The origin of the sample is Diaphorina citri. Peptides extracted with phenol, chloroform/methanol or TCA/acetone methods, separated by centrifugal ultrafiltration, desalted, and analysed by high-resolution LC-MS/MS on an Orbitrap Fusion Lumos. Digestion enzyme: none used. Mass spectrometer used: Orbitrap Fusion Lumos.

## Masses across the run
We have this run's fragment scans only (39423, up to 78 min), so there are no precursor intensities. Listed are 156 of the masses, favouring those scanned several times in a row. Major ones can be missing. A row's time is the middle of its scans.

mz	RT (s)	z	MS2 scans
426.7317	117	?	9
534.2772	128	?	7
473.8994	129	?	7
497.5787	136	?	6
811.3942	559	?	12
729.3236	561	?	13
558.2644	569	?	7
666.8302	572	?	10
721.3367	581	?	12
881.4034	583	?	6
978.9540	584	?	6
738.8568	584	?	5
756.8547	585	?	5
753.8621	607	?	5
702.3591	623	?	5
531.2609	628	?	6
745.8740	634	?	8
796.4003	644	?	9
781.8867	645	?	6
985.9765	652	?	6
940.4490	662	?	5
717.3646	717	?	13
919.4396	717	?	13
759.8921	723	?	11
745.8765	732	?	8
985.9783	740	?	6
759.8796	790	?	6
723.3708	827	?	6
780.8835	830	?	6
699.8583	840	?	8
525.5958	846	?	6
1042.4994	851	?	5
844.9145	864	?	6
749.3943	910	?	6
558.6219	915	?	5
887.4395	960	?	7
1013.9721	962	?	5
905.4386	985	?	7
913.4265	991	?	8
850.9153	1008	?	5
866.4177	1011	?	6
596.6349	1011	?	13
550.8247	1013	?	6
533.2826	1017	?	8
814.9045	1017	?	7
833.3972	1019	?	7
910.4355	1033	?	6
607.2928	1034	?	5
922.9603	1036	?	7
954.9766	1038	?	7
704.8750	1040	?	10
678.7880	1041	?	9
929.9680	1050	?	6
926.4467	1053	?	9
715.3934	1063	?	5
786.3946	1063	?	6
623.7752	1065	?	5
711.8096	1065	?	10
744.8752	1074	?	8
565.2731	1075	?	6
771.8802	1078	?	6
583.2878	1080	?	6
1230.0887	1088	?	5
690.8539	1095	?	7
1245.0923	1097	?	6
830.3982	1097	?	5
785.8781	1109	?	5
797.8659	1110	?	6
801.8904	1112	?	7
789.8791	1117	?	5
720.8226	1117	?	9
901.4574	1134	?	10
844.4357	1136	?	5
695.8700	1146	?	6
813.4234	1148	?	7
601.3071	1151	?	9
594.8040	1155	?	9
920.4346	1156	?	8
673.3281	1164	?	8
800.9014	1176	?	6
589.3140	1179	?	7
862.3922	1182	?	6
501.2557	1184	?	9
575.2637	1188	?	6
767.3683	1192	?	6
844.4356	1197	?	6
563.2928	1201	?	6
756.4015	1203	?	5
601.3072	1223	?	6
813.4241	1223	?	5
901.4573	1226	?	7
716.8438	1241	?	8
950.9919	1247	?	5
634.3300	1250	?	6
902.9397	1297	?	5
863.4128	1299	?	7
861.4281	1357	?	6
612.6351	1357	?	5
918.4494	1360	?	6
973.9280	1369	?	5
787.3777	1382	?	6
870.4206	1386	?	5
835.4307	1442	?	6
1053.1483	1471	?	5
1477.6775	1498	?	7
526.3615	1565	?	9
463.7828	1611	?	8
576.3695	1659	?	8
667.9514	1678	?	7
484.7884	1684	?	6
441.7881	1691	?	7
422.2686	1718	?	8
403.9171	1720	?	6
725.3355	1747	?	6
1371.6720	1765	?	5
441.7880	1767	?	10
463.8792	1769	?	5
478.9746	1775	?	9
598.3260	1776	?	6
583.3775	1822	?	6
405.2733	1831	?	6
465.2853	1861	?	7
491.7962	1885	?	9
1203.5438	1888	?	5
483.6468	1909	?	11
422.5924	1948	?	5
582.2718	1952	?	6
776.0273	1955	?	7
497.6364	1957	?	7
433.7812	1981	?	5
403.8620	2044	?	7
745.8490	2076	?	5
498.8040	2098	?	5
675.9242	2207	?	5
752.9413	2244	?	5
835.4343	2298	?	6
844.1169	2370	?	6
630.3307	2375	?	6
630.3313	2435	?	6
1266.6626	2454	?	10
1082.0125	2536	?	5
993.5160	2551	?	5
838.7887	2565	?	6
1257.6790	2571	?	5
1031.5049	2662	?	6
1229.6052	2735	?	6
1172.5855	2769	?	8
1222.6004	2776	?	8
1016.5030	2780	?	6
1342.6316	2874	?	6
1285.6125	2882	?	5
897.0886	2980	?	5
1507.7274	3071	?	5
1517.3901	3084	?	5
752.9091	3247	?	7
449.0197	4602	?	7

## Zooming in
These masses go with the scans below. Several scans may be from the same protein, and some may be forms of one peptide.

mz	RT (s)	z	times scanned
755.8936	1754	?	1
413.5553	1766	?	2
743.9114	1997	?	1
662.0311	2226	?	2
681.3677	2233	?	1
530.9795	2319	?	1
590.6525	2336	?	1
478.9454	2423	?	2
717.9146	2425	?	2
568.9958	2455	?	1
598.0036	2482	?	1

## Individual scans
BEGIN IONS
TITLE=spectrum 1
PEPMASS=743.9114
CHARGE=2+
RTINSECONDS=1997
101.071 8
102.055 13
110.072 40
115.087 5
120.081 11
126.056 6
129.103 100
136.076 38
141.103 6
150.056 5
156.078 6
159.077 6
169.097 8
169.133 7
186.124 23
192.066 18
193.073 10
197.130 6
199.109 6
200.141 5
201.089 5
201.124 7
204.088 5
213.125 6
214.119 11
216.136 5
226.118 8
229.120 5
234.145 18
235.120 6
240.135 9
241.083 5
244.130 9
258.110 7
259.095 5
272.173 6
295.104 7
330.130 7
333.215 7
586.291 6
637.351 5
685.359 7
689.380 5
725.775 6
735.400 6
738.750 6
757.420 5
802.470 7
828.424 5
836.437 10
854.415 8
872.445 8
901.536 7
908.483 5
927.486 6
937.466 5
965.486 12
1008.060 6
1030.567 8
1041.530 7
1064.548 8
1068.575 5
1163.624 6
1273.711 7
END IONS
Hits:
  NVDKEVIENIVSK (prob. 99%)
Interpreted peaks: [(234.145, "y2"), (333.215, "y3"), (689.380, "y6"), (802.470, "y7"), (901.536, "y8"), (1030.567, "y9"), (1273.711, "y11"), (637.351, "y11^2"), (214.119, "b2"), (586.291, "b5"), (685.359, "b6"), (927.486, "b8"), (1041.530, "b9"), (129.103, "y1-H2O"), (216.136, "y2-H2O"), (186.124, "a2"), (735.400, "p-NH3^2"), (102.055, "imm E")]

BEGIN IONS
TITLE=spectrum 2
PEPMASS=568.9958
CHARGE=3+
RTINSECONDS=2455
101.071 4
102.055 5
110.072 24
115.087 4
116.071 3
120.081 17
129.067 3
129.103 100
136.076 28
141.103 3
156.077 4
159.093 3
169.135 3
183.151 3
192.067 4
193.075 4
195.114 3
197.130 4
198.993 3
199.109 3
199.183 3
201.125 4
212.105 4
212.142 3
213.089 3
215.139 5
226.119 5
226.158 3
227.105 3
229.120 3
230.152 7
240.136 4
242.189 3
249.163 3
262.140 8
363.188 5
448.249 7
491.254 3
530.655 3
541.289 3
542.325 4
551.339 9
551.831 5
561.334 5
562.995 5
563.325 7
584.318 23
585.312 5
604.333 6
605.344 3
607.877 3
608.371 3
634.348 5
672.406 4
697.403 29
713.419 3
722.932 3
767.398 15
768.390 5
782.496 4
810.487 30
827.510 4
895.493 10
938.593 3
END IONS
Hits:
  NRVVDLIKYIQTKD (prob. 99%)
Interpreted peaks: [(262.140, "y2"), (363.188, "y3"), (491.254, "y4"), (604.333, "y5"), (767.398, "y6"), (895.493, "y7"), (448.249, "y7^2"), (561.334, "y9^2"), (584.318, "b5"), (697.403, "b6"), (810.487, "b7"), (938.593, "b8"), (607.877, "b10^2"), (542.325, "b9-H2O^2"), (713.419, "b12-H2O^2"), (782.496, "a7"), (562.995, "p-H2O^3"), (563.325, "p-NH3^3"), (101.071, "imm Q"), (136.076, "imm Y")]

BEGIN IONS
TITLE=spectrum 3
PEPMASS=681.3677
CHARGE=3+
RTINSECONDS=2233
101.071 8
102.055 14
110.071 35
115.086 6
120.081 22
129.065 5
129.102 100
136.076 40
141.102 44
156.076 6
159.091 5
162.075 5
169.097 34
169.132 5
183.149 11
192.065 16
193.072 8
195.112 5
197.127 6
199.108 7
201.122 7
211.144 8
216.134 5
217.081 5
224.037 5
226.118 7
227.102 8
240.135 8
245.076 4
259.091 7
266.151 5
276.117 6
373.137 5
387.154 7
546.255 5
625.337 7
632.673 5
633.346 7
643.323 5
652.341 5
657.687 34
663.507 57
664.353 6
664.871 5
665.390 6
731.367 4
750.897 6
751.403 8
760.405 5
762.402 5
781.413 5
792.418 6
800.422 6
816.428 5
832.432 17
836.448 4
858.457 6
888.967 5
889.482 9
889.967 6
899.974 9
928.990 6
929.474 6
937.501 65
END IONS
Hits:
  APPLYGDLGKHARDLFSKG (prob. 90%)
Interpreted peaks: [(664.871, "y12^2"), (750.897, "y14^2"), (832.432, "y15^2"), (888.967, "y16^2"), (937.501, "y17^2"), (625.337, "y17^3"), (657.687, "y18^3"), (169.097, "b2"), (266.151, "b3"), (928.990, "y17-NH3^2"), (141.102, "a2"), (546.255, "internal PLYGD"), (110.071, "imm H"), (120.081, "imm F"), (136.076, "imm Y"), (751.403, "y14^2+i")]

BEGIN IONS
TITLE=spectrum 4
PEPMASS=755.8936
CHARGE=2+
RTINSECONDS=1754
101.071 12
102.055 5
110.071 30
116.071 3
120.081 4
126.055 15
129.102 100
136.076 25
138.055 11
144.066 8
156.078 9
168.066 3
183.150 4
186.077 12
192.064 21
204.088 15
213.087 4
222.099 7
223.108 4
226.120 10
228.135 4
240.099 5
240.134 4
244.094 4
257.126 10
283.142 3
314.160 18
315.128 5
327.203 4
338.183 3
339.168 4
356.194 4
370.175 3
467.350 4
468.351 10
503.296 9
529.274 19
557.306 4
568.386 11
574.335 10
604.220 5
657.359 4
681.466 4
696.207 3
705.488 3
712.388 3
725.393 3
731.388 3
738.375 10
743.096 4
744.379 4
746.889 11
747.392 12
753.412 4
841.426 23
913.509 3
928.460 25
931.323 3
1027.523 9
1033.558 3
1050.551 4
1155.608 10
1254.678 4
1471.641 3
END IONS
Hits:
  QQVQVSPPGPNRFG (prob. 99%)
Interpreted peaks: [(223.108, "y2"), (744.379, "y7"), (841.426, "y8"), (928.460, "y9"), (1027.523, "y10"), (1155.608, "y11"), (1254.678, "y12"), (257.126, "b2"), (356.194, "b3"), (240.099, "b2-NH3"), (338.183, "b3-H2O"), (339.168, "b3-NH3"), (101.071, "a1"), (746.889, "p-H2O^2"), (747.392, "p-NH3^2"), (327.203, "internal VQV"), (120.081, "imm F")]

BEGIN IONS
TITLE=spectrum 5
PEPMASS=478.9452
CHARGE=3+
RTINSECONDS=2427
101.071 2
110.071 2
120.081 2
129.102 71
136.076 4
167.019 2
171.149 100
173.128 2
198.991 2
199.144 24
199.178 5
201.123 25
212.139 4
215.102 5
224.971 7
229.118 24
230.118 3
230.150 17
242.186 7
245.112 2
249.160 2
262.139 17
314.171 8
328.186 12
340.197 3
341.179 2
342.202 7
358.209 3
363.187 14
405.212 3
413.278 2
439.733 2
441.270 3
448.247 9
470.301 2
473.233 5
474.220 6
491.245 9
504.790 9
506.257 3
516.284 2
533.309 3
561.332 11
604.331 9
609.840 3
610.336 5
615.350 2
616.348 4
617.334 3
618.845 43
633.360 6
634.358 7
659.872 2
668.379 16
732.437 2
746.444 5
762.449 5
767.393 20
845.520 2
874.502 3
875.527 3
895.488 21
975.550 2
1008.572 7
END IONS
Compared with scan 2, this peptide measures about 270.15 Da lighter. The peaks in common include that scan's y2, y3, y4, y5, y6, y7, y7^2 and y9^2. Shifted by that mass: scan 2's b5 to 314.171 (b3 here).
Hits:
  VVDLIKYIQTKD (prob. 99%)
Interpreted peaks: [(262.139, "y2"), (363.187, "y3"), (491.245, "y4"), (604.331, "y5"), (767.393, "y6"), (895.488, "y7"), (448.247, "y7^2"), (1008.572, "y8"), (504.790, "y8^2"), (561.332, "y9^2"), (618.845, "y10^2"), (668.379, "y11^2"), (199.144, "b2"), (314.171, "b3"), (245.112, "y2-NH3"), (473.233, "y4-H2O"), (474.220, "y4-NH3"), (439.733, "y7-NH3^2"), (609.840, "y10-H2O^2"), (610.336, "y10-NH3^2"), (659.872, "y11-NH3^2"), (171.149, "a2"), (201.123, "internal DL-CO"), (212.139, "internal TK-H2O"), (215.102, "internal VD"), (229.118, "internal DL"), (230.150, "internal TK"), (242.186, "internal IK"), (328.186, "internal VDL"), (340.197, "internal QTK-H2O"), (342.202, "internal DLI"), (358.209, "internal QTK"), (405.212, "internal YIQ"), (441.270, "internal VDLI"), (506.257, "internal YIQT"), (533.309, "internal KYIQ"), (101.071, "imm Q"), (136.076, "imm Y")]

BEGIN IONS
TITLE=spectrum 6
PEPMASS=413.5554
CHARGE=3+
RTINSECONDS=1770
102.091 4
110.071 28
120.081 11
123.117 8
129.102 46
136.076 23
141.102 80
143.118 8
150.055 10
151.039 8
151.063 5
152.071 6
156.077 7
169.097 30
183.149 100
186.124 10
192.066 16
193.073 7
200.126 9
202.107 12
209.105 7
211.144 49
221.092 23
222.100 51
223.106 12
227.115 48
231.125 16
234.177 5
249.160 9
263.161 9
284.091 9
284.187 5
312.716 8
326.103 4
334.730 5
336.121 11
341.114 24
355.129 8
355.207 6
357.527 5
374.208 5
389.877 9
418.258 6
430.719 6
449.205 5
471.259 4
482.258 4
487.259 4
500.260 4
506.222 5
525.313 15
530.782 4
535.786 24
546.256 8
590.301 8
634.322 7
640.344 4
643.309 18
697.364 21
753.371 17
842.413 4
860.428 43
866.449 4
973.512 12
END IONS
Relative to scan 3, the neutral mass is about 803.44 Da lighter. Shared peaks include that scan's b2. Moved by the same mass, divided by the ion's charge: that scan's y12^2 to 263.161 (y5^2 here), y15^2 to 430.719 (y8^2 here), y16^2 to 487.259 (y9^2 here), y17^2 to 535.786 (y10^2 here), y17^3 to 357.527 (y10^3 here).
Hits:
  APPLYGDLGKHA (prob. 99%)
Interpreted peaks: [(227.115, "y2"), (355.207, "y3"), (525.313, "y5"), (263.161, "y5^2"), (640.344, "y6"), (697.364, "y7"), (860.428, "y8"), (430.719, "y8^2"), (973.512, "y9"), (487.259, "y9^2"), (535.786, "y10^2"), (357.527, "y10^3"), (389.877, "y11^3"), (169.097, "b2"), (209.105, "y2-H2O"), (842.413, "y8-H2O"), (866.449, "b9-H2O"), (141.102, "a2"), (336.121, "internal YGD"), (374.208, "internal PLY"), (449.205, "internal LYGD"), (471.259, "internal PPLY"), (546.256, "internal PLYGD"), (643.309, "internal PPLYGD"), (110.071, "imm H"), (136.076, "imm Y")]

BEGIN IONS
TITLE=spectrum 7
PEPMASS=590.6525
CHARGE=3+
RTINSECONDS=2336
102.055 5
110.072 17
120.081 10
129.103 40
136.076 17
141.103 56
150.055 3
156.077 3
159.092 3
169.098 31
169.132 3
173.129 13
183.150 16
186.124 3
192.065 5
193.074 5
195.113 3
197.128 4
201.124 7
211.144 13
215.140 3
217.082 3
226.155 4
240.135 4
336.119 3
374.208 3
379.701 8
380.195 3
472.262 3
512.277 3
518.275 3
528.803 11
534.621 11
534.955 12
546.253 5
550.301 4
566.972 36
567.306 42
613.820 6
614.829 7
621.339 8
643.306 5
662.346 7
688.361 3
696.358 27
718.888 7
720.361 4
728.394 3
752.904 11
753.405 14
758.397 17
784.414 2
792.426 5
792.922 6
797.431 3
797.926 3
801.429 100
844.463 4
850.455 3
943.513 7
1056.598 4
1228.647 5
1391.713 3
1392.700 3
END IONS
Relative to scan 3, this peptide measures about 272.15 Da lighter. Shared peaks include that scan's b2. Moved by the same mass, divided by the ion's charge: scan 3's y12^2 to 528.803 (y9^2 here), y14^2 to 614.829 (y11^2 here), y15^2 to 696.358 (y12^2 here), y16^2 to 752.904 (y13^2 here), y17^2 to 801.429 (y14^2 here).
Hits:
  APPLYGDLGKHARDLF (prob. 99%)
Interpreted peaks: [(550.301, "y4"), (621.339, "y5"), (758.397, "y6"), (379.701, "y6^2"), (943.513, "y8"), (472.262, "y8^2"), (1056.598, "y9"), (528.803, "y9^2"), (1228.647, "y11"), (614.829, "y11^2"), (1391.713, "y12"), (696.358, "y12^2"), (752.904, "y13^2"), (801.429, "y14^2"), (534.621, "y14^3"), (566.972, "y15^3"), (169.098, "b2"), (792.426, "y14-H2O^2"), (792.922, "y14-NH3^2"), (141.103, "a2"), (183.150, "internal PL-CO"), (186.124, "internal GK"), (195.113, "internal PP"), (211.144, "internal PL"), (336.119, "internal YGD"), (374.208, "internal PLY"), (643.306, "internal PPLYGD"), (110.072, "imm H"), (120.081, "imm F"), (136.076, "imm Y"), (534.955, "y14^3+i"), (567.306, "y15^3+i"), (753.405, "y13^2+i")]

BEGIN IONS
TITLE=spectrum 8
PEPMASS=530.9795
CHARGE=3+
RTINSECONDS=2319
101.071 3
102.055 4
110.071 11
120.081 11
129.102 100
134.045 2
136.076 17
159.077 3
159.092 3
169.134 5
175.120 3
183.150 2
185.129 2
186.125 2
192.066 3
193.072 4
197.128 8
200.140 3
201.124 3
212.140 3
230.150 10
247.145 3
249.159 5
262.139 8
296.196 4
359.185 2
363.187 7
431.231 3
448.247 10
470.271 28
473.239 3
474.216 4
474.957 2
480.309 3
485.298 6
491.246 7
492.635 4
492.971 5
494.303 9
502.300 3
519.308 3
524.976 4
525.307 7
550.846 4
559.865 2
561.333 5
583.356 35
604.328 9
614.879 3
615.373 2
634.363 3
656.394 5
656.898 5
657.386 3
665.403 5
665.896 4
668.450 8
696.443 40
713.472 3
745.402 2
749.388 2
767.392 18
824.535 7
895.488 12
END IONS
Compared with scan 2, the neutral mass is about 114.05 Da lighter. Shared peaks include scan 2's y2, y3, y4, y5, y6, y7, y7^2 and y9^2. Moved by the same mass, divided by the ion's charge: scan 2's b5 to 470.271 (b4 here), b6 to 583.356 (b5 here), b7 to 696.443 (b6 here), b8 to 824.535 (b7 here), b10^2 to 550.846 (b9^2 here).
Hits:
  RVVDLIKYIQTKD (prob. 99%)
Interpreted peaks: [(134.045, "y1"), (262.139, "y2"), (363.187, "y3"), (491.246, "y4"), (604.328, "y5"), (767.392, "y6"), (895.488, "y7"), (448.247, "y7^2"), (561.333, "y9^2"), (470.271, "b4"), (583.356, "b5"), (696.443, "b6"), (824.535, "b7"), (494.303, "b8^2"), (550.846, "b9^2"), (614.879, "b10^2"), (665.403, "b11^2"), (473.239, "y4-H2O"), (474.216, "y4-NH3"), (749.388, "y6-H2O"), (120.081, "b2-NH3^2"), (485.298, "b8-H2O^2"), (656.394, "b11-H2O^2"), (668.450, "a6"), (524.976, "p-H2O^3"), (525.307, "p-NH3^3"), (212.140, "internal TK-H2O"), (230.150, "internal TK"), (101.071, "imm Q"), (136.076, "imm Y"), (656.898, "b11-H2O^2+i")]

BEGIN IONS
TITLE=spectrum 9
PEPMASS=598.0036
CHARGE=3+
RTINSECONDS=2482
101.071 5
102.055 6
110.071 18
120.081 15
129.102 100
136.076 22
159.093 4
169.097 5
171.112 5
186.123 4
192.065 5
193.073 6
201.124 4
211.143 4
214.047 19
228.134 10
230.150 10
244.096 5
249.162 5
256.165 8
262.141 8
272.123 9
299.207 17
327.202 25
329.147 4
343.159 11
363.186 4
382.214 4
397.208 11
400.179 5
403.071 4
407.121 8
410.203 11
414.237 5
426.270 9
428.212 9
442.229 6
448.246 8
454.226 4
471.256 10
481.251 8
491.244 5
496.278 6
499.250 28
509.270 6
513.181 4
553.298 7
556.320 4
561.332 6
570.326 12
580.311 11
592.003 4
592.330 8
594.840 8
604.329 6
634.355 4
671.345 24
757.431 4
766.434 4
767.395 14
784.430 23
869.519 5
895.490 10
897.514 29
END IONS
Relative to scan 2, this peptide measures about 87.02 Da heavier. The peaks in common include scan 2's y2, y3, y4, y5, y6, y7, y7^2 and y9^2. Shifted by that mass: that scan's b5 to 671.345 (b6 here), b6 to 784.430 (b7 here), b7 to 897.514 (b8 here).
Hits:
  SNRVVDLIKYIQTKD (prob. 99%)
Interpreted peaks: [(262.141, "y2"), (363.186, "y3"), (491.244, "y4"), (604.329, "y5"), (767.395, "y6"), (895.490, "y7"), (448.246, "y7^2"), (561.332, "y9^2"), (556.320, "b5"), (671.345, "b6"), (784.430, "b7"), (897.514, "b8"), (594.840, "b10^2"), (496.278, "y8-NH3^2"), (869.519, "a8"), (592.003, "p-H2O^3"), (592.330, "p-NH3^3"), (101.071, "imm Q"), (136.076, "imm Y")]

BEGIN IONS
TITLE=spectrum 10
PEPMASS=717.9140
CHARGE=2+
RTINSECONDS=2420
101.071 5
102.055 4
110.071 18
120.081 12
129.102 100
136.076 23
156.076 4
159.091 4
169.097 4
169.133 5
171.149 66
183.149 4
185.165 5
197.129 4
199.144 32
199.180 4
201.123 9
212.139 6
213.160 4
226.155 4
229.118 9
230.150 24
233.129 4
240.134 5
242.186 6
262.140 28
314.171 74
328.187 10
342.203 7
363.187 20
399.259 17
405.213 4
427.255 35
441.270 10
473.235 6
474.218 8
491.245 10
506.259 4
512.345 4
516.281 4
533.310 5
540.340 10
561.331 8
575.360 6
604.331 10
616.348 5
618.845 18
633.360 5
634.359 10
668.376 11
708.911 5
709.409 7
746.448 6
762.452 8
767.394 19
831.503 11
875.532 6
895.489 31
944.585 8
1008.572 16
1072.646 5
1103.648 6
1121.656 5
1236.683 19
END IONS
Same neutral mass as scan 5, in a different charge state and at about the same time. The peaks in common include that scan's y4, y5, y6, y7, y8, y9^2, y10^2 and y11^2.
Hits:
  VVDLIKYIQTKD (prob. 99%)
Interpreted peaks: [(262.140, "y2"), (363.187, "y3"), (491.245, "y4"), (604.331, "y5"), (767.394, "y6"), (895.489, "y7"), (1008.572, "y8"), (1121.656, "y9"), (561.331, "y9^2"), (1236.683, "y10"), (618.845, "y10^2"), (668.376, "y11^2"), (199.144, "b2"), (314.171, "b3"), (427.255, "b4"), (540.340, "b5"), (831.503, "b7"), (944.585, "b8"), (1072.646, "b9"), (473.235, "y4-H2O"), (474.218, "y4-NH3"), (1103.648, "y9-H2O"), (171.149, "a2"), (399.259, "a4"), (512.345, "a5"), (708.911, "p-H2O^2"), (201.123, "internal DL-CO"), (212.139, "internal TK-H2O"), (229.118, "internal DL"), (230.150, "internal TK"), (242.186, "internal IK"), (328.187, "internal VDL"), (342.203, "internal DLI"), (405.213, "internal YIQ"), (441.270, "internal VDLI"), (506.259, "internal YIQT"), (533.310, "internal KYIQ"), (101.071, "imm Q"), (136.076, "imm Y"), (709.409, "p-H2O^2+i")]

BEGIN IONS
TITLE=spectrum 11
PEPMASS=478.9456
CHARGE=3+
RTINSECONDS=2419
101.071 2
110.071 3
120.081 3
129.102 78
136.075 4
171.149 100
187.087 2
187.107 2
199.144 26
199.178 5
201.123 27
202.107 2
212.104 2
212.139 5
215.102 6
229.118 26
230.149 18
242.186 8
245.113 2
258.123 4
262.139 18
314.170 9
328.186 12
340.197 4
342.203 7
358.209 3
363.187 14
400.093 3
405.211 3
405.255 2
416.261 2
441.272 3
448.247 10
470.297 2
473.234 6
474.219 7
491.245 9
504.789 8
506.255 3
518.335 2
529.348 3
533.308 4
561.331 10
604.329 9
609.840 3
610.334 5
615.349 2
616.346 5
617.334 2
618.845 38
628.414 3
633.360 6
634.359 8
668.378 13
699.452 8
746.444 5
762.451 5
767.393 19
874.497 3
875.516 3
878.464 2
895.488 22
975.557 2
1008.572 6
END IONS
The same precursor as scan 5 and at about the same time. Shared peaks include that scan's y6, y7, y7^2, y8, y8^2, y9^2, y10^2 and y11^2.
Hits:
  VVDLIKYIQTKD (prob. 99%)
Interpreted peaks: [(262.139, "y2"), (363.187, "y3"), (491.245, "y4"), (604.329, "y5"), (767.393, "y6"), (895.488, "y7"), (448.247, "y7^2"), (1008.572, "y8"), (504.789, "y8^2"), (561.331, "y9^2"), (618.845, "y10^2"), (668.378, "y11^2"), (199.144, "b2"), (314.170, "b3"), (245.113, "y2-NH3"), (473.234, "y4-H2O"), (474.219, "y4-NH3"), (878.464, "y7-NH3"), (609.840, "y10-H2O^2"), (610.334, "y10-NH3^2"), (171.149, "a2"), (187.107, "internal VD-CO"), (201.123, "internal DL-CO"), (212.139, "internal TK-H2O"), (215.102, "internal VD"), (229.118, "internal DL"), (230.149, "internal TK"), (242.186, "internal IK"), (328.186, "internal VDL"), (340.197, "internal QTK-H2O"), (342.203, "internal DLI"), (358.209, "internal QTK"), (405.211, "internal YIQ"), (441.272, "internal VDLI"), (470.297, "internal DLIK"), (518.335, "internal LIKY"), (533.308, "internal KYIQ"), (101.071, "imm Q"), (136.075, "imm Y")]

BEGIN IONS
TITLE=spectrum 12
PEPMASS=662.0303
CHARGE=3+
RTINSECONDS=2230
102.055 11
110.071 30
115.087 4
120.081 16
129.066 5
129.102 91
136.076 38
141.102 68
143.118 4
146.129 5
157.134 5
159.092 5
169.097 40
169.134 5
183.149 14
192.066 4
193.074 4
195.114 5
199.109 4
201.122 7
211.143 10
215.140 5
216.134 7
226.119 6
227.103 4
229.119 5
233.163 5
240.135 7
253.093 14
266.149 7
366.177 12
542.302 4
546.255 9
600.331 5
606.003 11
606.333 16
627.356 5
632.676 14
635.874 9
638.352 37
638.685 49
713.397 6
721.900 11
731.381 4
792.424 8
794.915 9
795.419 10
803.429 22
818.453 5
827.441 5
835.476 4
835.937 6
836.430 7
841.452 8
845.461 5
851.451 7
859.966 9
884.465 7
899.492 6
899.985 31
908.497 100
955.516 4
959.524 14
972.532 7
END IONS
Relative to scan 3, this peptide measures about 58.01 Da lighter. Shared peaks include that scan's b2 and b3. Moved by the same mass, divided by the ion's charge: that scan's y12^2 to 635.874 (y11^2 here), y14^2 to 721.900 (y13^2 here), y15^2 to 803.429 (y14^2 here), y16^2 to 859.966 (y15^2 here), y17^2 to 908.497 (y16^2 here).
Hits:
  APPLYGDLGKHARDLFSK-[Amidated] (prob. 99%)
Interpreted peaks: [(146.129, "y1"), (233.163, "y2"), (835.476, "y7"), (972.532, "y8"), (635.874, "y11^2"), (721.900, "y13^2"), (803.429, "y14^2"), (859.966, "y15^2"), (908.497, "y16^2"), (606.003, "y16^3"), (638.352, "y17^3"), (169.097, "b2"), (266.149, "b3"), (542.302, "b5"), (827.441, "b8"), (884.465, "b9"), (129.102, "y1-NH3"), (216.134, "y2-NH3"), (818.453, "y7-NH3"), (955.516, "y8-NH3"), (627.356, "y11-NH3^2"), (713.397, "y13-NH3^2"), (794.915, "y14-NH3^2"), (851.451, "y15-NH3^2"), (899.492, "y16-H2O^2"), (899.985, "y16-NH3^2"), (141.102, "a2"), (183.149, "internal PL-CO"), (195.114, "internal PP"), (201.122, "internal DL-CO"), (211.143, "internal PL"), (229.119, "internal DL"), (546.255, "internal PLYGD"), (110.071, "imm H"), (120.081, "imm F"), (136.076, "imm Y"), (606.333, "y16^3+i"), (638.685, "y17^3+i"), (795.419, "y14-NH3^2+i")]

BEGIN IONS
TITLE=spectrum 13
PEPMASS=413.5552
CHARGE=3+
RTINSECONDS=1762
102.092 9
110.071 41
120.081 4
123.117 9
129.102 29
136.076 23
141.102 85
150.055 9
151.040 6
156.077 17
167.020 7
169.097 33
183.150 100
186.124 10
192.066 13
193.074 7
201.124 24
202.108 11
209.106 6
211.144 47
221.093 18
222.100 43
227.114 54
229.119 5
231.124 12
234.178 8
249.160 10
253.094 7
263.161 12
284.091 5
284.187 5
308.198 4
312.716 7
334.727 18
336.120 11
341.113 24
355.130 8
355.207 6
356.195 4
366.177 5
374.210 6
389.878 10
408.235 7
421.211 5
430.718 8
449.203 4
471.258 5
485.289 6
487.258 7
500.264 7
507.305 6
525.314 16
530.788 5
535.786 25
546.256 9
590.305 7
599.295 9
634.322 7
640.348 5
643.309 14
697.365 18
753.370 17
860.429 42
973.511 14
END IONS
Same precursor as scan 6 and at about the same time. Recurring here: that scan's y6, y7, y8, y8^2, y9, y9^2, y10^2 and y11^3.
Hits:
  APPLYGDLGKHA (prob. 99%)
Interpreted peaks: [(227.114, "y2"), (355.207, "y3"), (525.314, "y5"), (263.161, "y5^2"), (640.348, "y6"), (697.365, "y7"), (860.429, "y8"), (430.718, "y8^2"), (973.511, "y9"), (487.258, "y9^2"), (535.786, "y10^2"), (389.878, "y11^3"), (169.097, "b2"), (209.106, "y2-H2O"), (141.102, "a2"), (308.198, "internal PPL"), (336.120, "internal YGD"), (374.210, "internal PLY"), (449.203, "internal LYGD"), (471.258, "internal PPLY"), (546.256, "internal PLYGD"), (643.309, "internal PPLYGD"), (110.071, "imm H"), (136.076, "imm Y")]

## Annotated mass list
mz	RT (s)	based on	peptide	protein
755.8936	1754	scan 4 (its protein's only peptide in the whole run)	QQVQVSPPGPNRFG	Endocuticle structural glycoprotein SgAbd-2-like (A0A1S3D0P3) (rests on one peptide)
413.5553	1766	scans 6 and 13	APPLYGDLGKHA	Voltage-dependent anion-selective channel-like (A0A1S4EPN2)
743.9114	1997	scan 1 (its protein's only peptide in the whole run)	NVDKEVIENIVSK	Thioredoxin-like isoform X2 (A0A1S3DH26) (rests on one peptide)
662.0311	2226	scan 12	APPLYGDLGKHARDLFSK-[Amidated]	Voltage-dependent anion-selective channel-like (A0A1S4EPN2)
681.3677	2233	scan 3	APPLYGDLGKHARDLFSKG	Voltage-dependent anion-selective channel-like (A0A1S4EPN2)
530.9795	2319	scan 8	RVVDLIKYIQTKD	Glyceraldehyde-3-phosphate dehydrogenase (A0A1S4EKC4)
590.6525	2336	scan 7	APPLYGDLGKHARDLF	Voltage-dependent anion-selective channel-like (A0A1S4EPN2)
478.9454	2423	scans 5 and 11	VVDLIKYIQTKD	Glyceraldehyde-3-phosphate dehydrogenase (A0A1S4EKC4)
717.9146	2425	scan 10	VVDLIKYIQTKD	Glyceraldehyde-3-phosphate dehydrogenase (A0A1S4EKC4)
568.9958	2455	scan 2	NRVVDLIKYIQTKD	Glyceraldehyde-3-phosphate dehydrogenase (A0A1S4EKC4)
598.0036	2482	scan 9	SNRVVDLIKYIQTKD	Glyceraldehyde-3-phosphate dehydrogenase (A0A1S4EKC4)

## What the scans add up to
- Scans 2, 5, 8, 9, 10 and 11: 4 peptides of Glyceraldehyde-3-phosphate dehydrogenase (LOC103516640, A0A1S4EKC4). These scans cover residues 318-332 of its 332 residues.
- Scans 3, 6, 7, 12 and 13: 4 peptides of Voltage-dependent anion-selective channel-like (LOC103520845, A0A1S4EPN2). These scans cover residues 2-20 of its 265 residues.